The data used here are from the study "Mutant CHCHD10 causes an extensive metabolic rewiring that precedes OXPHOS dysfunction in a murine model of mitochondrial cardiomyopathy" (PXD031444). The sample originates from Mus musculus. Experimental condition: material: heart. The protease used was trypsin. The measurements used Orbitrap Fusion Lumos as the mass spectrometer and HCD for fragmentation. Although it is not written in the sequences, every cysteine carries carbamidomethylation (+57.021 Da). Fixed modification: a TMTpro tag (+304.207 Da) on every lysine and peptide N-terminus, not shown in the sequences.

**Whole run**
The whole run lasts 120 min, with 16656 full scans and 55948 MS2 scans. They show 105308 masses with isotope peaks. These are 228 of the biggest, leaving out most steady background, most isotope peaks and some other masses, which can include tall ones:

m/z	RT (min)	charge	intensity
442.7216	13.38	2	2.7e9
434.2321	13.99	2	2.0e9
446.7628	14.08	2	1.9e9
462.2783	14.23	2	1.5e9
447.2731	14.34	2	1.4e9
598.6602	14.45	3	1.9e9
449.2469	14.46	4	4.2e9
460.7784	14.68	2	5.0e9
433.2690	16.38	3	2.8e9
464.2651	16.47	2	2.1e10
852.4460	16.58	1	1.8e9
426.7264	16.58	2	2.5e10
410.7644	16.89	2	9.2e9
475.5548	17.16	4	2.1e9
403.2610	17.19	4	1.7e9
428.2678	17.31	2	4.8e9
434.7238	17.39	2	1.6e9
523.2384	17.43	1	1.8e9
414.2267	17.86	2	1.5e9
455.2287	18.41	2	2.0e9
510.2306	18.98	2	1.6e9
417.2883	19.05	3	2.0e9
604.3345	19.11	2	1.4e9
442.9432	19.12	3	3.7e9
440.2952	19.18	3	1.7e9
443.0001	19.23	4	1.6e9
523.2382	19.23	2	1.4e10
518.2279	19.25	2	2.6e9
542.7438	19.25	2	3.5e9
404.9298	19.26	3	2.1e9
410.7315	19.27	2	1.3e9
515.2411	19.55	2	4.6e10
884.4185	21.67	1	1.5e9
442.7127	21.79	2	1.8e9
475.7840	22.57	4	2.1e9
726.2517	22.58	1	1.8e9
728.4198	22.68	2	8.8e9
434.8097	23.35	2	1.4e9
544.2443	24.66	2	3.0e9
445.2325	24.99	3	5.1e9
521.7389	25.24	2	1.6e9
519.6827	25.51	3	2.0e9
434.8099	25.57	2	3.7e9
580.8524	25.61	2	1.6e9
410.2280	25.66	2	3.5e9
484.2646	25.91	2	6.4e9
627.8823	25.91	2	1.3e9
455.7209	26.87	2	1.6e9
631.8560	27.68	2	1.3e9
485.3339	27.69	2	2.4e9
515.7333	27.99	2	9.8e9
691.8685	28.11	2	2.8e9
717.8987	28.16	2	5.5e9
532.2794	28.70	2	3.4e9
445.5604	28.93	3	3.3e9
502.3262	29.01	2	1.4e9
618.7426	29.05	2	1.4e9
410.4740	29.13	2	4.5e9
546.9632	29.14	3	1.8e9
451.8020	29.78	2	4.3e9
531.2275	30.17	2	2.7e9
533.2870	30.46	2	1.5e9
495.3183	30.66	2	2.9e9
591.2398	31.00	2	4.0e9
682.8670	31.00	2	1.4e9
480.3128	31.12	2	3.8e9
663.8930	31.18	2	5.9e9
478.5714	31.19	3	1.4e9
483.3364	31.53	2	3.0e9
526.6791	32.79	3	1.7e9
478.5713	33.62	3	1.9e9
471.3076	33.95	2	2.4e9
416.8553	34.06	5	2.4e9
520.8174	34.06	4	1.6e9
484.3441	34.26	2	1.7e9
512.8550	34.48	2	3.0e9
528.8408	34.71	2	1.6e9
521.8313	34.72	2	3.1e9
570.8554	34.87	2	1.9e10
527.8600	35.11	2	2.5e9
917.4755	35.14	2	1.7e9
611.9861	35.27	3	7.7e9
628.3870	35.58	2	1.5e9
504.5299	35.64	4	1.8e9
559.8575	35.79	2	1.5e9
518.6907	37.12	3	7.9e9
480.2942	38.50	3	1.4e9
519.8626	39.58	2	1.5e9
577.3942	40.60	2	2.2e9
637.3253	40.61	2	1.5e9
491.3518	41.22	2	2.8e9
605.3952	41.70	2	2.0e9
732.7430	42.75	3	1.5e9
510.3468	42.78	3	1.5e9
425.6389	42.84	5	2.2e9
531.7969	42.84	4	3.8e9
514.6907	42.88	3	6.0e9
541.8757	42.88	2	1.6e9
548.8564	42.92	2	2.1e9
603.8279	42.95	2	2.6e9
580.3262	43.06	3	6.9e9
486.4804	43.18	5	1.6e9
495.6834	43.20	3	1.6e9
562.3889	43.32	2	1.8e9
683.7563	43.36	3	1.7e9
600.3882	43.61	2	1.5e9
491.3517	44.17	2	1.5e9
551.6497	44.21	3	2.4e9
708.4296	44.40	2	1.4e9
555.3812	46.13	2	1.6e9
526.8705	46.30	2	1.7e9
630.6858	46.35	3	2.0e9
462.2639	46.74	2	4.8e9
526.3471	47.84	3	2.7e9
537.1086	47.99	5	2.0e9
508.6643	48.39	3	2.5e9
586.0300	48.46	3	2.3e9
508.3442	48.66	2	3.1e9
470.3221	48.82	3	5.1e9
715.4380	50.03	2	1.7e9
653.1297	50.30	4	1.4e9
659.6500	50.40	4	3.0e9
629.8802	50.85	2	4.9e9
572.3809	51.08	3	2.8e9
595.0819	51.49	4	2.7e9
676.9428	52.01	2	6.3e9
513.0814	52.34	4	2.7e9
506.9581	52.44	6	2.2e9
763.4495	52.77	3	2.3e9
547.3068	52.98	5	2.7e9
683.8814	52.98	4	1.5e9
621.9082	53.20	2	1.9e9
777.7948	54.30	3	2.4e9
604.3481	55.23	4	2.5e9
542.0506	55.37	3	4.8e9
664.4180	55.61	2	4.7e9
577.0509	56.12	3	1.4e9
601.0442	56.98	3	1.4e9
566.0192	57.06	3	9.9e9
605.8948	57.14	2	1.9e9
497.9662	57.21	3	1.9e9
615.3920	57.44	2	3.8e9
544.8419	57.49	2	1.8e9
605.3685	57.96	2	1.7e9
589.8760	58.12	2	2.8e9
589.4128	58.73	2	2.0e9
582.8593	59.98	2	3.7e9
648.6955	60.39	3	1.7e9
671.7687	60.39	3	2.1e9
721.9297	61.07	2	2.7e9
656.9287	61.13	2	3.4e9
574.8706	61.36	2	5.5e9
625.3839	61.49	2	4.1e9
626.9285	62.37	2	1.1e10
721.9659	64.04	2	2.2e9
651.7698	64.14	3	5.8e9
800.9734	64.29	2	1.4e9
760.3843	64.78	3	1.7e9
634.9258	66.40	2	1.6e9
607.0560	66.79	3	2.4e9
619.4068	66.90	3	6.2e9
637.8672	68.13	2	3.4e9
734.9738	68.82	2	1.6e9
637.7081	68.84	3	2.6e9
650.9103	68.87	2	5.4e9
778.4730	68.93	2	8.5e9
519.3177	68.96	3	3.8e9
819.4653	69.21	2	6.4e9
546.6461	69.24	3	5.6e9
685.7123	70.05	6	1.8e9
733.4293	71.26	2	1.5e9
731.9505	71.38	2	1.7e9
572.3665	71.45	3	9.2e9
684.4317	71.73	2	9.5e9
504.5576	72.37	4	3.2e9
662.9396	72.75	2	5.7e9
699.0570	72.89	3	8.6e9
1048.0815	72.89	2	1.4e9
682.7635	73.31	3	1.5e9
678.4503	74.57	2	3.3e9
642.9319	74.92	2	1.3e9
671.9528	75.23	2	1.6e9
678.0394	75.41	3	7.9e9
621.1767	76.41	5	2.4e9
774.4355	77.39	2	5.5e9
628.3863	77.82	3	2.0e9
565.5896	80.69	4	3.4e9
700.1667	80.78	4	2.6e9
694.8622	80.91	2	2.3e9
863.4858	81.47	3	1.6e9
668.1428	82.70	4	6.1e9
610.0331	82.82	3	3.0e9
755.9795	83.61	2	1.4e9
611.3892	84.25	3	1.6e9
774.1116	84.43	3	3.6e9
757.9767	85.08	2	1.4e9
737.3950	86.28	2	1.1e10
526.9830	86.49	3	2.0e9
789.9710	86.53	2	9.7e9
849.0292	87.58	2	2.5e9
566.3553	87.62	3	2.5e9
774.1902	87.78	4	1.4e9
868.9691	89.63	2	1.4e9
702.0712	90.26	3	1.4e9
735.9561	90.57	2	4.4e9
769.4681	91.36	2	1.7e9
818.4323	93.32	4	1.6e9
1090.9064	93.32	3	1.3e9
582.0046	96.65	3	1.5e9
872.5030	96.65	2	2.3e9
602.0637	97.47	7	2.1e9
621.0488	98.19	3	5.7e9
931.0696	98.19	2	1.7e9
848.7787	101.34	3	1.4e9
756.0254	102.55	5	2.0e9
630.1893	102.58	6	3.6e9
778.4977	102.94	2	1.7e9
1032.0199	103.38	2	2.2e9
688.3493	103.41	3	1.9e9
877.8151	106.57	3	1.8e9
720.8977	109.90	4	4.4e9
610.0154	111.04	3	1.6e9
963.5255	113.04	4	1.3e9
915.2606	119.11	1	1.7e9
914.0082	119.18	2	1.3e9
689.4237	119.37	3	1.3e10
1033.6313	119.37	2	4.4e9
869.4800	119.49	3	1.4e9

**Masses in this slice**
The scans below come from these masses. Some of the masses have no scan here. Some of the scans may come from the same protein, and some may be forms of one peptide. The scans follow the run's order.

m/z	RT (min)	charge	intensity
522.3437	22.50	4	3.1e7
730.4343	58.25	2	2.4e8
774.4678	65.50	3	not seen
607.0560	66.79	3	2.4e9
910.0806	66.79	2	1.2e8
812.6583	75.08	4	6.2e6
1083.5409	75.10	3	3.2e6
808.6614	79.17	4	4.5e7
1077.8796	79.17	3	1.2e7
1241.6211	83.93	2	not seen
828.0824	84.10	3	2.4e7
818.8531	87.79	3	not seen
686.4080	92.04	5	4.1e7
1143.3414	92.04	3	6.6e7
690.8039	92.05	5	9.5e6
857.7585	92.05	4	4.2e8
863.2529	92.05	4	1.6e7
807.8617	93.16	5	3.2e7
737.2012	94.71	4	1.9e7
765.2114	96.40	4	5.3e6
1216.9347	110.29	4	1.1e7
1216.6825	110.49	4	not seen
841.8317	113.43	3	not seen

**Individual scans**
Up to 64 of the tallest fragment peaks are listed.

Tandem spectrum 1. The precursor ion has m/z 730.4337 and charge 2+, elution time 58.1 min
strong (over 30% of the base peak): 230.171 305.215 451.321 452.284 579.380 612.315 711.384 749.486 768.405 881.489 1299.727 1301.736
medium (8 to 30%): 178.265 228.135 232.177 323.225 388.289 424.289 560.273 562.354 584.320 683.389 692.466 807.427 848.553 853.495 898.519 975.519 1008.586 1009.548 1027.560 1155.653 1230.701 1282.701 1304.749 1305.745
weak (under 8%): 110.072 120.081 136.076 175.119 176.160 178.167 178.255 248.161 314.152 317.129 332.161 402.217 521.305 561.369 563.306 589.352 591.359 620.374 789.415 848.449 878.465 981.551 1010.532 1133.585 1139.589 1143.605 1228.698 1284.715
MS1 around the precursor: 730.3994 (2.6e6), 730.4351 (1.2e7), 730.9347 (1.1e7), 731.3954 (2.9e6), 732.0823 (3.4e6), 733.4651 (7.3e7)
Candidate peptides: {"FCVGLQK": "99%"}
From: Creatine kinase M-type (Ckm, P07310)
Labelled peaks: y1 451.321, y2 579.380, y3 692.466, y4 749.486, y5 848.553, y6 1008.586, b1 452.284, b2 612.315, b3 711.384, b4 768.405, b5 881.489, b6 1009.548, y2-H2O 561.369, y2-NH3 562.354, a1 424.289, a2 584.320, a3 683.389, a5 853.495, a6 981.551, int CVG 317.129, immonium F 120.081, whole tag 305.215

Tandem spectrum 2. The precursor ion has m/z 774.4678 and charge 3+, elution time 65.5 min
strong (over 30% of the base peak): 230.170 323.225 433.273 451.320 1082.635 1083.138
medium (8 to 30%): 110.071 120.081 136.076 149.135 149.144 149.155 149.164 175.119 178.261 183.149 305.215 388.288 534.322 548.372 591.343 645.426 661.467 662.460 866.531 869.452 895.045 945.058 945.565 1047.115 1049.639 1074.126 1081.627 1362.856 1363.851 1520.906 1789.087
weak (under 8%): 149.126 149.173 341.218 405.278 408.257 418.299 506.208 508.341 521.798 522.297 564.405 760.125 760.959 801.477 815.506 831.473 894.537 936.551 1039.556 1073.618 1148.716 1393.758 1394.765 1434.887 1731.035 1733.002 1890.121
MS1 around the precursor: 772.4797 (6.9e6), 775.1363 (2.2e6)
Candidate peptides: {"QTGPISATLVMTRPIK": "99%"}
From: Fibulin-5 (Fbln5, Q9WVH9)
Labelled peaks: y1 451.320, y2 564.405, y3 661.467, y6 1049.639, y7 1148.716, y9 1362.856, y11 1520.906, y11++ 760.959, y13 1731.035, y14++ 894.537, y15++ 945.058, b1 433.273, b2 534.322, b3 591.343, b5 801.477, y15-NH3++ 936.551, a1 405.278, whole tag 305.215, y14++ isotope 895.045, y9 isotope 1363.851

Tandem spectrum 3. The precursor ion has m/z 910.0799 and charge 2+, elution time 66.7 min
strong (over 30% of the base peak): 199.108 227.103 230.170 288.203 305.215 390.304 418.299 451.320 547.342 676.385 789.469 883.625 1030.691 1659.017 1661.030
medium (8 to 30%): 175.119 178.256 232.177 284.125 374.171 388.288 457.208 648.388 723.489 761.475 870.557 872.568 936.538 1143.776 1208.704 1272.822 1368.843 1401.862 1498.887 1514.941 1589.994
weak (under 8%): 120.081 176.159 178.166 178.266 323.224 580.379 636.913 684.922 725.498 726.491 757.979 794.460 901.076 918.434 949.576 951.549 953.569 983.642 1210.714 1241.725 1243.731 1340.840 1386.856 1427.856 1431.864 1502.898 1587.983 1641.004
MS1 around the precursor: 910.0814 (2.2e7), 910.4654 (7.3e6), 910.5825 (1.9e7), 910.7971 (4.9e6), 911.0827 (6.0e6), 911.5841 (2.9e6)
Candidate peptides: {"IEEIFKK": "99%"}
From: Creatine kinase M-type (Ckm, P07310)
Labelled peaks: y1 451.320, y2 883.625, y3 1030.691, y4 1143.776, y5 1272.822, y5++ 636.913, y6 1401.862, b1 418.299, b2 547.342, b3 676.385, b4 789.469, b5 936.538, b6 1368.843, b6++ 684.922, a1 390.304, a3 648.388, a4 761.475, a6 1340.840, precursor-H2O++ 901.076, immonium F 120.081, whole tag 305.215

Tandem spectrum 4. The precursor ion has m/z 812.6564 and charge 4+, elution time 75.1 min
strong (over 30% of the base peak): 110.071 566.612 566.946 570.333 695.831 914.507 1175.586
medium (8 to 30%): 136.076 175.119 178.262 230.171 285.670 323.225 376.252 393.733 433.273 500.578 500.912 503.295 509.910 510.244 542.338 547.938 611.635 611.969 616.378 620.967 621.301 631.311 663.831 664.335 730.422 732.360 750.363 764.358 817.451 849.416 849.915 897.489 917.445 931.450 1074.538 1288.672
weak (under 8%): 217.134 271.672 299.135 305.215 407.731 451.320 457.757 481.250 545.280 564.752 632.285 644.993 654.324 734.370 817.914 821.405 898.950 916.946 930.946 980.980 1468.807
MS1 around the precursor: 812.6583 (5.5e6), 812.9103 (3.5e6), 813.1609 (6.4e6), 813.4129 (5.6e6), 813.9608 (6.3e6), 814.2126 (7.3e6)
Candidate peptides: {"AGHPFM[Oxidation]WNEHLGYVLTCPSNLGTGLR": "99%"}
From: Creatine kinase M-type (Ckm, P07310)
Labelled peaks: y1 175.119, y5 503.295, y6 616.378, y7 730.422, y8 817.451, y9 914.507, y9++ 457.757, y10 1074.538, y11 1175.586, y12 1288.672, b1 376.252, b2 433.273, b3 570.333, b3++ 285.670, b5++ 407.731, b6++ 481.250, b8++ 631.311, b9++ 695.831, b10++ 764.358, b10+++ 509.910, b12++ 849.416, b12+++ 566.612, b13++ 930.946, b13+++ 620.967, y9-NH3 897.489, a3 542.338, int PSN 299.135, immonium H 110.071, immonium Y 136.076, whole tag 305.215, b10+++ isotope 510.244, b12+++ isotope 566.946, b13+++ isotope 621.301, b12++ isotope 849.915, b13++ isotope 931.450

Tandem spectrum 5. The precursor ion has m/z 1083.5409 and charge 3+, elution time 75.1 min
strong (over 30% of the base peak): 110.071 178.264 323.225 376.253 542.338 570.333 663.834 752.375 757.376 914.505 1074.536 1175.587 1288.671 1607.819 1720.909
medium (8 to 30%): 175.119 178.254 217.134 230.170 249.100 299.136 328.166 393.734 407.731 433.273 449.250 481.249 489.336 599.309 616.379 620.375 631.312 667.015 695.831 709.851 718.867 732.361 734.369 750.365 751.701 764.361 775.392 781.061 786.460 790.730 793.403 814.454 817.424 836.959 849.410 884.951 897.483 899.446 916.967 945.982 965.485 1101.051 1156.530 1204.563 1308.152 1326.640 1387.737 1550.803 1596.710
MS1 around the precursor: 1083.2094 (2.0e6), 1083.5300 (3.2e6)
Candidate peptides: {"AGHPFM[Oxidation]WNEHLGYVLTCPSNLGTGLR at M+1": "95%"}
From: Creatine kinase M-type (Ckm, P07310)
Labelled peaks: y1 175.119, y6 616.379, y9 914.505, y10 1074.536, y11 1175.587, y12 1288.671, y13 1387.737, y14 1550.803, y15 1607.819, y16 1720.909, b1 376.253, b2 433.273, b3 570.333, b5 814.454, b5++ 407.731, b6++ 481.249, b8++ 631.312, b9++ 695.831, b10++ 764.361, b12++ 849.410, y9-NH3 897.483, a3 542.338, a5 786.460, int PSN 299.136, immonium H 110.071

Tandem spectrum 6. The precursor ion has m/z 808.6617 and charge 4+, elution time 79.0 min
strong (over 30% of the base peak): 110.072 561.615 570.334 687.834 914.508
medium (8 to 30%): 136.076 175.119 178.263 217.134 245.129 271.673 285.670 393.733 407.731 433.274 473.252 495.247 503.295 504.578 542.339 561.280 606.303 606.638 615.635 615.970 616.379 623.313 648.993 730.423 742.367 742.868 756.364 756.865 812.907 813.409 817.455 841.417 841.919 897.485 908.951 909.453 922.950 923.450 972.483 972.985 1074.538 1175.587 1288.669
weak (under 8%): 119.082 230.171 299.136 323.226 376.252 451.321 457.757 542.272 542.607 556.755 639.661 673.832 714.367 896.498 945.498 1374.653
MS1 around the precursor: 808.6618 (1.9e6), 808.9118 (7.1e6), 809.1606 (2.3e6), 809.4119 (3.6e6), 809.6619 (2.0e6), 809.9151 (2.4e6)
Against scan 4, the neutral mass is about 15.98 Da lighter. The peaks in common include that scan's y6, y7, y8, y9, y9++, y10, y11 and y12. Moved by the same mass, divided by the ion's charge: that scan's b6++ to 473.252, b8++ to 623.313, b9++ to 687.834, b10++ to 756.364, b10+++ to 504.578.
Candidate peptides: {"AGHPFMWNEHLGYVLTCPSNLGTGLR": "99%"}
From: Creatine kinase M-type (Ckm, P07310)
Labelled peaks: y1 175.119, y5 503.295, y6 616.379, y7 730.423, y8 817.455, y9 914.508, y9++ 457.757, y10 1074.538, y11 1175.587, y12 1288.669, b1 376.252, b2 433.274, b3 570.334, b3++ 285.670, b5++ 407.731, b6 945.498, b6++ 473.252, b8++ 623.313, b9 1374.653, b9++ 687.834, b10++ 756.364, b10+++ 504.578, b11++ 812.907, b11+++ 542.272, b12++ 841.417, b12+++ 561.280, b13++ 922.950, b13+++ 615.635, b14++ 972.483, y9-H2O 896.498, y9-NH3 897.485, a3 542.339, int PF-CO 217.134, int PF 245.129, int PSN 299.136, immonium H 110.072, immonium Y 136.076, b11+++ isotope 542.607, b12+++ isotope 561.615, b13+++ isotope 615.970, b10++ isotope 756.865, b11++ isotope 813.409, b12++ isotope 841.919, b13++ isotope 923.450, b14++ isotope 972.985

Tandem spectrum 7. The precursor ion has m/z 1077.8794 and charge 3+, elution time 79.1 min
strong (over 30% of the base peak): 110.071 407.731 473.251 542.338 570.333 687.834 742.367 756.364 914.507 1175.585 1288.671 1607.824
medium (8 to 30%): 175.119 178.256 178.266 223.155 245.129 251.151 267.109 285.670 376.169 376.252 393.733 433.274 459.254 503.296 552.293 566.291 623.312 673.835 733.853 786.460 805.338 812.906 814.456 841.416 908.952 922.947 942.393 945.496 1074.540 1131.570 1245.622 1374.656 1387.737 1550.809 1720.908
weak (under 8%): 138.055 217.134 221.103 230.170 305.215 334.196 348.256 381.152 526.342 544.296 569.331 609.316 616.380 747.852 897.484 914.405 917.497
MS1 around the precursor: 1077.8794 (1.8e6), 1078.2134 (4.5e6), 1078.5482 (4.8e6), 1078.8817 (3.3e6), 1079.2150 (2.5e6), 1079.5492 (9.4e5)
Same neutral mass as scan 6, at another charge and at about the same time. The peaks in common include scan 6's b13++, y1, y5, y6, y9, y10, y11 and y12.
Candidate peptides: {"AGHPFMWNEHLGYVLTCPSNLGTGLR": "99%"}
From: Creatine kinase M-type (Ckm, P07310)
Labelled peaks: y1 175.119, y5 503.296, y6 616.380, y9 914.507, y10 1074.540, y11 1175.585, y12 1288.671, y13 1387.737, y14 1550.809, y15 1607.824, y16 1720.908, b1 376.252, b2 433.274, b3 570.333, b3++ 285.670, b4++ 334.196, b5 814.456, b5++ 407.731, b6 945.496, b6++ 473.251, b7 1131.570, b7++ 566.291, b8 1245.622, b8++ 623.312, b9 1374.656, b9++ 687.834, b10++ 756.364, b11++ 812.906, b12++ 841.416, b13++ 922.947, y9-NH3 897.484, b10-NH3++ 747.852, a1 348.256, a3 542.338, a5 786.460, a6 917.497, int PF-CO 217.134, int HL-CO 223.155, int PF 245.129, int HL 251.151, int EH 267.109, int PFM 376.169, int NEH 381.152, int PFMWNE 805.338, immonium H 110.071, whole tag 305.215

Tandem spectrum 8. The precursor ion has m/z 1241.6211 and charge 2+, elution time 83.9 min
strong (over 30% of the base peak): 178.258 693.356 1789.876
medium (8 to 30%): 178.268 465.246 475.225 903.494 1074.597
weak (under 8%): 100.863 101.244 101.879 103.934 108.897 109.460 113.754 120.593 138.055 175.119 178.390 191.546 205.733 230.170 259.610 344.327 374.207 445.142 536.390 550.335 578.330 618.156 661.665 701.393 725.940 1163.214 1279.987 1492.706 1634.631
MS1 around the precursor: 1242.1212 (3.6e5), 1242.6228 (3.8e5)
Candidate peptides: {"CIDPISCEEPYLLIGENR": "99%"}
From: Fibulin-5 (Fbln5, Q9WVH9)
Labelled peaks: y1 175.119, y4 475.225, y6 701.393, y9 1074.597, y12 1492.706, y15 1789.876, b1 465.246, b2 578.330, b3 693.356, b5 903.494, a2 550.335, int PYL 374.207

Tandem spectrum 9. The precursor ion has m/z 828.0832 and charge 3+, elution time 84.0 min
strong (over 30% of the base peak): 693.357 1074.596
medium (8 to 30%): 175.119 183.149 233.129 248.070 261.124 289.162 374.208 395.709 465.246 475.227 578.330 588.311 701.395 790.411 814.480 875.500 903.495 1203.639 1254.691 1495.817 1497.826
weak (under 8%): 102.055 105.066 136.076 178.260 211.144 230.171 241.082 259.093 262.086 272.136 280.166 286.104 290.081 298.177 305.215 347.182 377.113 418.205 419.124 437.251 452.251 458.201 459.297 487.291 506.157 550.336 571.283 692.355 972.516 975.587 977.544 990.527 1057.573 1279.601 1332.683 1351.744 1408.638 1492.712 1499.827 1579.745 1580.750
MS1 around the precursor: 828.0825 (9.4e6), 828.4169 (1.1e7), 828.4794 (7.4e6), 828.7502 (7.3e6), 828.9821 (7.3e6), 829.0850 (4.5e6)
The same neutral mass as scan 8, in a different charge state and at about the same time. The peaks in common include that scan's b2, b3, b5, y1, y4, y6, y9 and y12.
Candidate peptides: {"CIDPISCEEPYLLIGENR": "99%"}
From: Fibulin-5 (Fbln5, Q9WVH9)
Labelled peaks: y1 175.119, y2 289.162, y3 418.205, y4 475.227, y5 588.311, y6 701.395, y7 814.480, y8 977.544, y9 1074.596, y10 1203.639, y11 1332.683, y12 1492.712, y13 1579.745, b1 465.246, b2 578.330, b3 693.357, b4 790.411, b5 903.495, b6 990.527, b8 1279.601, b9 1408.638, y2-NH3 272.136, y4-NH3 458.201, y5-NH3 571.283, y9-NH3 1057.573, b6-H2O 972.516, a1 437.251, a2 550.336, a5 875.500, int PI-CO 183.149, int PI 211.144, int PY-CO 233.129, int EE-H2O 241.082, int SC 248.070, int EE 259.093, int PY 261.124, int CE-CO 262.086, int PIS-H2O 280.166, int CE 290.081, int PIS 298.177, int PYL 374.208, int SCE 377.113, int CEE 419.124, int PYLL 487.291, int SCEE 506.157, immonium E 102.055, immonium Y 136.076, whole tag 305.215, y13 isotope 1580.750

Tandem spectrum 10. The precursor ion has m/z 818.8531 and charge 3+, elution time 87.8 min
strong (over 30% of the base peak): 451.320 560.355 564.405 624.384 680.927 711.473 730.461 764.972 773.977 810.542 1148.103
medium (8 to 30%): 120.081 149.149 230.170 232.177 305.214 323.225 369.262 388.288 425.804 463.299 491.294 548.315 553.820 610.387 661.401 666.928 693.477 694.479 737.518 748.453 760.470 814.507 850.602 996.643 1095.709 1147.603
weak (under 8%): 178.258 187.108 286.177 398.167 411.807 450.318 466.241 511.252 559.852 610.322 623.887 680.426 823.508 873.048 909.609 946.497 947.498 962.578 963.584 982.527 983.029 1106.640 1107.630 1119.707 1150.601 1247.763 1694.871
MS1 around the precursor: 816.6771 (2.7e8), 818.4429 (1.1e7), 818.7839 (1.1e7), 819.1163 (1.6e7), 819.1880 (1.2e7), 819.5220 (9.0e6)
Candidate peptides: none found
Several fragments fit a peptide of similar m/z: KIPGDQIVSVVFIK (3+), giving y1 451.320, y2 564.405, y3 711.473, y4 810.542, b2 850.602, y5 909.609, y6 996.643, y7 1095.709, b5 1119.707, b6 1247.763

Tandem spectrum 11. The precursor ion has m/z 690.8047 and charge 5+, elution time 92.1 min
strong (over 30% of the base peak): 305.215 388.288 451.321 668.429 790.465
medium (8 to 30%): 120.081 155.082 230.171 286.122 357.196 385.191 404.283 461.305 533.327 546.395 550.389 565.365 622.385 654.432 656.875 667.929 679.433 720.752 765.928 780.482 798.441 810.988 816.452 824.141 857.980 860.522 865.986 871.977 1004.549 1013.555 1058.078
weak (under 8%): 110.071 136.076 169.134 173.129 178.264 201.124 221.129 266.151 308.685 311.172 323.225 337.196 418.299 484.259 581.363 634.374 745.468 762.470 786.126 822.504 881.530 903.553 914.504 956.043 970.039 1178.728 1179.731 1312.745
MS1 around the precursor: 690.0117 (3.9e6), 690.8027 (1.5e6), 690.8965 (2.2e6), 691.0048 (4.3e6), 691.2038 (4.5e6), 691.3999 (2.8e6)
Candidate peptides: unidentified

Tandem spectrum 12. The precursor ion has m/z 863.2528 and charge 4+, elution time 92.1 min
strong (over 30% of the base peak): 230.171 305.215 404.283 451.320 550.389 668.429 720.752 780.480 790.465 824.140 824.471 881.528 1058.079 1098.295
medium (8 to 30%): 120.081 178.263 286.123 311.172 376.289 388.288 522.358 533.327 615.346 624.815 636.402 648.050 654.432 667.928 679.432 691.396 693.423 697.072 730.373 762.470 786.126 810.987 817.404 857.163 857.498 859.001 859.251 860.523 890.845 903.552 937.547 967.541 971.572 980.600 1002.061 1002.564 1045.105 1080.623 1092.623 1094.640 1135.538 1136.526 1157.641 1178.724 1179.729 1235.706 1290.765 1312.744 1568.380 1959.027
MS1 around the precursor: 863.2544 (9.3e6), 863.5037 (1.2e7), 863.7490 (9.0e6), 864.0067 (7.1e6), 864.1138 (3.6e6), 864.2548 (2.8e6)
Candidate peptides: not identified

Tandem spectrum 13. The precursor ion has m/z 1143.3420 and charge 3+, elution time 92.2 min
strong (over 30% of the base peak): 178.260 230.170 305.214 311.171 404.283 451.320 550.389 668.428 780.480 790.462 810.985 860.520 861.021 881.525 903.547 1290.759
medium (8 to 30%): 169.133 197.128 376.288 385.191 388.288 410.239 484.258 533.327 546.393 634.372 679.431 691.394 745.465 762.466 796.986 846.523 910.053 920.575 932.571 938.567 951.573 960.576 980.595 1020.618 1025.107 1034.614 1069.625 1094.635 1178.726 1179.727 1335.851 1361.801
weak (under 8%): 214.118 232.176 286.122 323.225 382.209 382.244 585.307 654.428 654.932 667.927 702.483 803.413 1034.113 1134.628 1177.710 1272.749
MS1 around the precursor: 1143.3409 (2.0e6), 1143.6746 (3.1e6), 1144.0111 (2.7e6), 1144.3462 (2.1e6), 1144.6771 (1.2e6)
Candidate peptides: {"VETGVLKPGMVVTFAPVNVTTEVK": "99%"}
From: Elongation factor 1-alpha 1 (Eef1a1, P10126)
Labelled peaks: y1 451.320, y2 550.389, y3 679.431, y4 780.480, y5 881.525, y6 980.595, y7 1094.635, y9 1290.759, y10 1361.801, b1 404.283, b2 533.327, b3 634.372, b4 691.394, b5 790.462, b6 903.547, b7 1335.851, b7++ 668.428, b9++ 745.465, b10++ 810.985, b11++ 860.520, b12++ 910.053, b13++ 960.576, b14++ 1034.113, b15++ 1069.625, y4-H2O 762.466, y9-H2O 1272.749, b13-H2O++ 951.573, b14-H2O++ 1025.107, a1 376.288, int PV-CO 169.133, int PV 197.128, int VN 214.118, int PGM 286.122, int PVN 311.171, int APVN 382.209, int PGMV 385.191, int PVNV 410.239, int PGMVV 484.258, int LK 546.393, int PGMVVT 585.307, int GVLK 702.483, whole tag 305.214, b11++ isotope 861.021, b14++ isotope 1034.614

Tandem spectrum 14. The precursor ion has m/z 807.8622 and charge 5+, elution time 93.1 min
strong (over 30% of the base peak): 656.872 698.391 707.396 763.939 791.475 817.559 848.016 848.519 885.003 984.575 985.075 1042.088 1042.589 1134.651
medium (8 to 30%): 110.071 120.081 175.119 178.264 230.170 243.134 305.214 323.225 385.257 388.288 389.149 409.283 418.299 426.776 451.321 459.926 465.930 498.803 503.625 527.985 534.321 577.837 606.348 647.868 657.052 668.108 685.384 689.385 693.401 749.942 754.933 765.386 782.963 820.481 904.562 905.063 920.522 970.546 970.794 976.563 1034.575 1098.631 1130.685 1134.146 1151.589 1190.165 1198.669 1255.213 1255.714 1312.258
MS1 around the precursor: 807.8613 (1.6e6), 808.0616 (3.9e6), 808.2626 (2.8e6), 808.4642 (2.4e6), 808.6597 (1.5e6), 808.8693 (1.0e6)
Candidate peptides: {"KDGSASGTTLLEALDCILPPTRPTDKPLR": "99%"}
From: Elongation factor 1-alpha 1 (Eef1a1, P10126)
Labelled peaks: y1 175.119, y3 385.257, y4 817.559, y4++ 409.283, y7 1130.685, y11++ 791.475, y11+++ 527.985, y12++ 848.016, y13++ 904.562, y14++ 984.575, y15++ 1042.088, y16++ 1098.631, y17++ 1134.146, y18++ 1198.669, y19++ 1255.213, b2++ 426.776, b4++ 498.803, b5++ 534.321, b6++ 577.837, b7++ 606.348, b8++ 656.872, b9++ 707.396, b10++ 763.939, b11++ 820.481, b12++ 885.003, b13++ 920.522, b15++ 1034.575, y11-NH3++ 782.963, y18-NH3++ 1190.165, b8-H2O++ 647.868, b9-H2O++ 698.391, b10-H2O++ 754.933, int LE 243.134, int LDC 389.149, whole tag 305.214, y12++ isotope 848.519, y13++ isotope 905.063, y14++ isotope 985.075, y15++ isotope 1042.589, y17++ isotope 1134.651, y19++ isotope 1255.714

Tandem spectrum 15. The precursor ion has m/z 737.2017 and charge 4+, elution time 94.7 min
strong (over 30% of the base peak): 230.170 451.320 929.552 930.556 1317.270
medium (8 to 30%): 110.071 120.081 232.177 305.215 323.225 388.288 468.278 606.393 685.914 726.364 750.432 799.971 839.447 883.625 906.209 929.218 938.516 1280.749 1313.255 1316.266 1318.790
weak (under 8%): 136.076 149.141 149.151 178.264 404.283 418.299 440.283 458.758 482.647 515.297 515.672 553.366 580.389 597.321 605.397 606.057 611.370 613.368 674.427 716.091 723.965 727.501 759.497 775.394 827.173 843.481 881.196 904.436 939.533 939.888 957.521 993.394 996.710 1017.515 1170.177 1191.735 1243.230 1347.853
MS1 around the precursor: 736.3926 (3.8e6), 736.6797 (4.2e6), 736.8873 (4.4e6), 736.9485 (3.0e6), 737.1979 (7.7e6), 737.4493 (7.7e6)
Candidate peptides: {"YEEIVKEVSTYIKK": "99%"}
From: Elongation factor 1-alpha 1 (Eef1a1, P10126)
Labelled peaks: y1 451.320, y2 883.625, y3 996.710, y4++ 580.389, y6 1347.853, y6++ 674.427, y7++ 723.965, b1 468.278, b2 597.321, b3 726.364, b4 839.447, b5 938.516, b6++ 685.914, b7++ 750.432, b8++ 799.971, b9++ 843.481, a1 440.283, immonium Y 136.076, whole tag 305.215

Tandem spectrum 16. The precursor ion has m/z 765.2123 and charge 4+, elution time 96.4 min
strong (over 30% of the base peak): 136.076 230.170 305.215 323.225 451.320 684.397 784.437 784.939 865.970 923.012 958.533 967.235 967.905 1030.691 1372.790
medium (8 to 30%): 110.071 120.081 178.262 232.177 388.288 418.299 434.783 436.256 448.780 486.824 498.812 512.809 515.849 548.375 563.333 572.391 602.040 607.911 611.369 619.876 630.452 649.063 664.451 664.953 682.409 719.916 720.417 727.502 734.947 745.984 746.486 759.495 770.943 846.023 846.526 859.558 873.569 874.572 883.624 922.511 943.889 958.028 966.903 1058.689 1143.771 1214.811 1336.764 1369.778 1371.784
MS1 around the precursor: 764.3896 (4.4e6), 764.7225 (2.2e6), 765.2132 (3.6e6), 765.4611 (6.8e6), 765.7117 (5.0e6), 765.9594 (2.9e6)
Candidate peptides: {"MKQELEAEYLAIFKK": "99%"}
From: Sorting nexin-6 (Snx6, Q6P8X1) (or a close relative)
Labelled peaks: y1 451.320, y2 883.624, y3 1030.691, y3++ 515.849, y4 1143.771, y4++ 572.391, y5 1214.811, y5++ 607.911, y6++ 664.451, y7++ 745.984, y9++ 846.023, b1 436.256, b2++ 434.783, b3++ 498.812, b4++ 563.333, b5++ 619.876, b6++ 684.397, b7++ 719.916, b8++ 784.437, b9++ 865.970, b10++ 922.511, b11++ 958.028, immonium F 120.081, immonium Y 136.076, whole tag 305.215, y6++ isotope 664.953, b7++ isotope 720.417, y7++ isotope 746.486, b8++ isotope 784.939, y9++ isotope 846.526, b11++ isotope 958.533

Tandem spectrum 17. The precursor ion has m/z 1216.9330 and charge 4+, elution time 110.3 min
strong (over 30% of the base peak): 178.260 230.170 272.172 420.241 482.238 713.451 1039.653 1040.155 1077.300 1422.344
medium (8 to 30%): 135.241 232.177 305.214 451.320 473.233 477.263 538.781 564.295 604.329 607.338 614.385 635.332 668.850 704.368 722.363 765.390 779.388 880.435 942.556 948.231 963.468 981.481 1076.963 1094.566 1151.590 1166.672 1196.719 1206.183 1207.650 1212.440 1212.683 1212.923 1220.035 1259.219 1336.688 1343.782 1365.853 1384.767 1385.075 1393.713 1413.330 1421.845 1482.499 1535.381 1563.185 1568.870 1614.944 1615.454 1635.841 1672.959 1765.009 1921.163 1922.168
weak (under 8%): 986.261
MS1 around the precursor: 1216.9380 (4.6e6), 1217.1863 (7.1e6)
Candidate peptides: {"DGSASGTTLLEALDCILPPTRPTDKPLR[Deamidated]LPLQDVYK": "50%", "DGSASGTTLLEALDCILPPTR[Deamidated]PTDKPLRLPLQDVYK": "35%", "DGSASGTTLLEALDCILPPTRPTDKPLRLPLQDVYK at M+1": "5%"}
From: Elongation factor 1-alpha 1 (Eef1a1, P10126)
Labelled peaks, assuming the first: y1 451.320, y2 614.385, y3 713.451, y7 1166.672, y12++ 1040.155, y15++ 1196.719, y19++ 1422.344, y20+++ 986.261, y22++ 1615.454, y22+++ 1077.300, y23++ 1672.959, y25++ 1765.009, y26+++ 1220.035, y35+++ 1482.499, b1 420.241, b2 477.263, b3 564.295, b4 635.332, b5 722.363, b6 779.388, b7 880.435, b8 981.481, b9 1094.566, b10 1207.650, b11 1336.688, b14 1635.841, b24++ 1393.713, b33+++ 1384.767, y19-H2O++ 1413.330, b8-H2O 963.468, a4 607.338, precursor-H2O++++ 1212.440, precursor-NH3++++ 1212.683, whole tag 305.214

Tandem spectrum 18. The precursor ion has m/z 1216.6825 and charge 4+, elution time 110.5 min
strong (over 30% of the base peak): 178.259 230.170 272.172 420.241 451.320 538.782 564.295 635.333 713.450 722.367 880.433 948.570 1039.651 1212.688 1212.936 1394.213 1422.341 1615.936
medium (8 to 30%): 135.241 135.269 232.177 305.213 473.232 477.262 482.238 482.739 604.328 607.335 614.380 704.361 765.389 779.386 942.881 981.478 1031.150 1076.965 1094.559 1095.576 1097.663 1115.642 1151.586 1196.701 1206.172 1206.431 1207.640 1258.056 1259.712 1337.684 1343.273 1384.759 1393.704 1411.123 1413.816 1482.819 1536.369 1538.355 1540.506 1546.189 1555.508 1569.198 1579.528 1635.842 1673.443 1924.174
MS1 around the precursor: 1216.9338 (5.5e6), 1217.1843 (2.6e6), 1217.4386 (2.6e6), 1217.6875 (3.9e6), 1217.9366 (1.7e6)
Candidate peptides: {"DGSASGTTLLEALDCILPPTRPTDKPLRLPLQDVYK": "90%"}
From: Elongation factor 1-alpha 1 (Eef1a1, P10126)
Labelled peaks: y1 451.320, y2 614.380, y3 713.450, y12++ 1039.651, y22+++ 1076.965, b1 420.241, b2 477.262, b3 564.295, b4 635.333, b5 722.367, b6 779.386, b7 880.433, b8 981.478, b9 1094.559, b10 1207.640, b14 1635.842, b24++ 1393.704, y12-NH3++ 1031.150, b5-H2O 704.361, a4 607.335, whole tag 305.213, b24++ isotope 1394.213

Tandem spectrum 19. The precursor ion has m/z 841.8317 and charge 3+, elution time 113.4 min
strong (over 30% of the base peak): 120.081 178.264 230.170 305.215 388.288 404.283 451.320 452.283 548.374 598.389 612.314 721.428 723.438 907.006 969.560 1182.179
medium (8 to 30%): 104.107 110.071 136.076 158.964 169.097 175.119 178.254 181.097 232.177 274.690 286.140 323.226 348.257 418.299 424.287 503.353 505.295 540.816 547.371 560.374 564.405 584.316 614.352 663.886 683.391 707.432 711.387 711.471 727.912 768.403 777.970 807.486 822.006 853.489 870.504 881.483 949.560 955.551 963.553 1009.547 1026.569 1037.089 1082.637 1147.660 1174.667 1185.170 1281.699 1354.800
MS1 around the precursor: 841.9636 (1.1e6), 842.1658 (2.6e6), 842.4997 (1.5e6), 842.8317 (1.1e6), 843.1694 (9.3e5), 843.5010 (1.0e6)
Against scan 1, the neutral mass is about 1063.62 Da heavier. Recurring here: that scan's b1, b2, b3, b4, b5, b6 and y1.
Candidate peptides: {"FCVGLQKIEEIFK": "99%"}
From: Creatine kinase M-type (Ckm, P07310)
Labelled peaks: y1 451.320, y2 598.389, y3 711.471, y5 969.560, y6 1082.637, y8++ 822.006, b1 452.283, b2 612.314, b3 711.387, b4 768.403, b5 881.483, b6 1009.547, b7++ 721.428, b8++ 777.970, b10++ 907.006, b11++ 963.553, b12++ 1037.089, a1 424.287, a2 584.316, a3 683.391, a5 853.489, immonium F 120.081, whole tag 305.215

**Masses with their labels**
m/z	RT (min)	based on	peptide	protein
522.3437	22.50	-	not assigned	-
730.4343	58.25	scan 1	FCVGLQK	Ckm
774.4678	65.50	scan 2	QTGPISATLVMTRPIK	Fbln5
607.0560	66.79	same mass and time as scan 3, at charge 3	IEEIFKK	Ckm
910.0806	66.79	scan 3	IEEIFKK	Ckm
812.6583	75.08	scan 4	AGHPFM[Oxidation]WNEHLGYVLTCPSNLGTGLR	Ckm
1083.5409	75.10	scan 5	AGHPFM[Oxidation]WNEHLGYVLTCPSNLGTGLR at M+1	Ckm
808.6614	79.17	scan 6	AGHPFMWNEHLGYVLTCPSNLGTGLR	Ckm
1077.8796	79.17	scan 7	AGHPFMWNEHLGYVLTCPSNLGTGLR	Ckm
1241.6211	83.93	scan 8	CIDPISCEEPYLLIGENR	Fbln5
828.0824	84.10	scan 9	CIDPISCEEPYLLIGENR	Fbln5
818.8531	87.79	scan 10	not assigned	-
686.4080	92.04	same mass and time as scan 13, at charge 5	VETGVLKPGMVVTFAPVNVTTEVK	Eef1a1
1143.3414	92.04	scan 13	VETGVLKPGMVVTFAPVNVTTEVK	Eef1a1
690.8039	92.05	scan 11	not assigned	-
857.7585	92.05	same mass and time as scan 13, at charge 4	VETGVLKPGMVVTFAPVNVTTEVK	Eef1a1
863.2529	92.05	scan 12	not assigned	-
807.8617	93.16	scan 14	KDGSASGTTLLEALDCILPPTRPTDKPLR	Eef1a1
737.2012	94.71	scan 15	YEEIVKEVSTYIKK	Eef1a1
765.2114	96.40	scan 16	MKQELEAEYLAIFKK	Snx6 (or a close relative)
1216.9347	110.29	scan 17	DGSASGTTLLEALDCILPPTRPTDKPLR[Deamidated]LPLQDVYK (modification uncertain)	Eef1a1
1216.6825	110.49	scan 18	DGSASGTTLLEALDCILPPTRPTDKPLRLPLQDVYK	Eef1a1
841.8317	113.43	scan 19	FCVGLQKIEEIFK	Ckm

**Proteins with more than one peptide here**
- Scans 1, 3, 4, 5, 6, 7 and 19: 4 peptides of Creatine kinase M-type (Ckm, P07310). These scans cover residues 253-292 of its 381 residues.
- Scans 2, 8 and 9: 2 peptides of Fibulin-5 (Fbln5, Q9WVH9). These scans cover residues 314-331 and 396-411 of its 448 residues.
- Scans 13, 14, 15, 17 and 18: 4 peptides of Elongation factor 1-alpha 1 (Eef1a1, P10126). These scans cover residues 167-180, 219-255 and 267-290 of its 462 residues.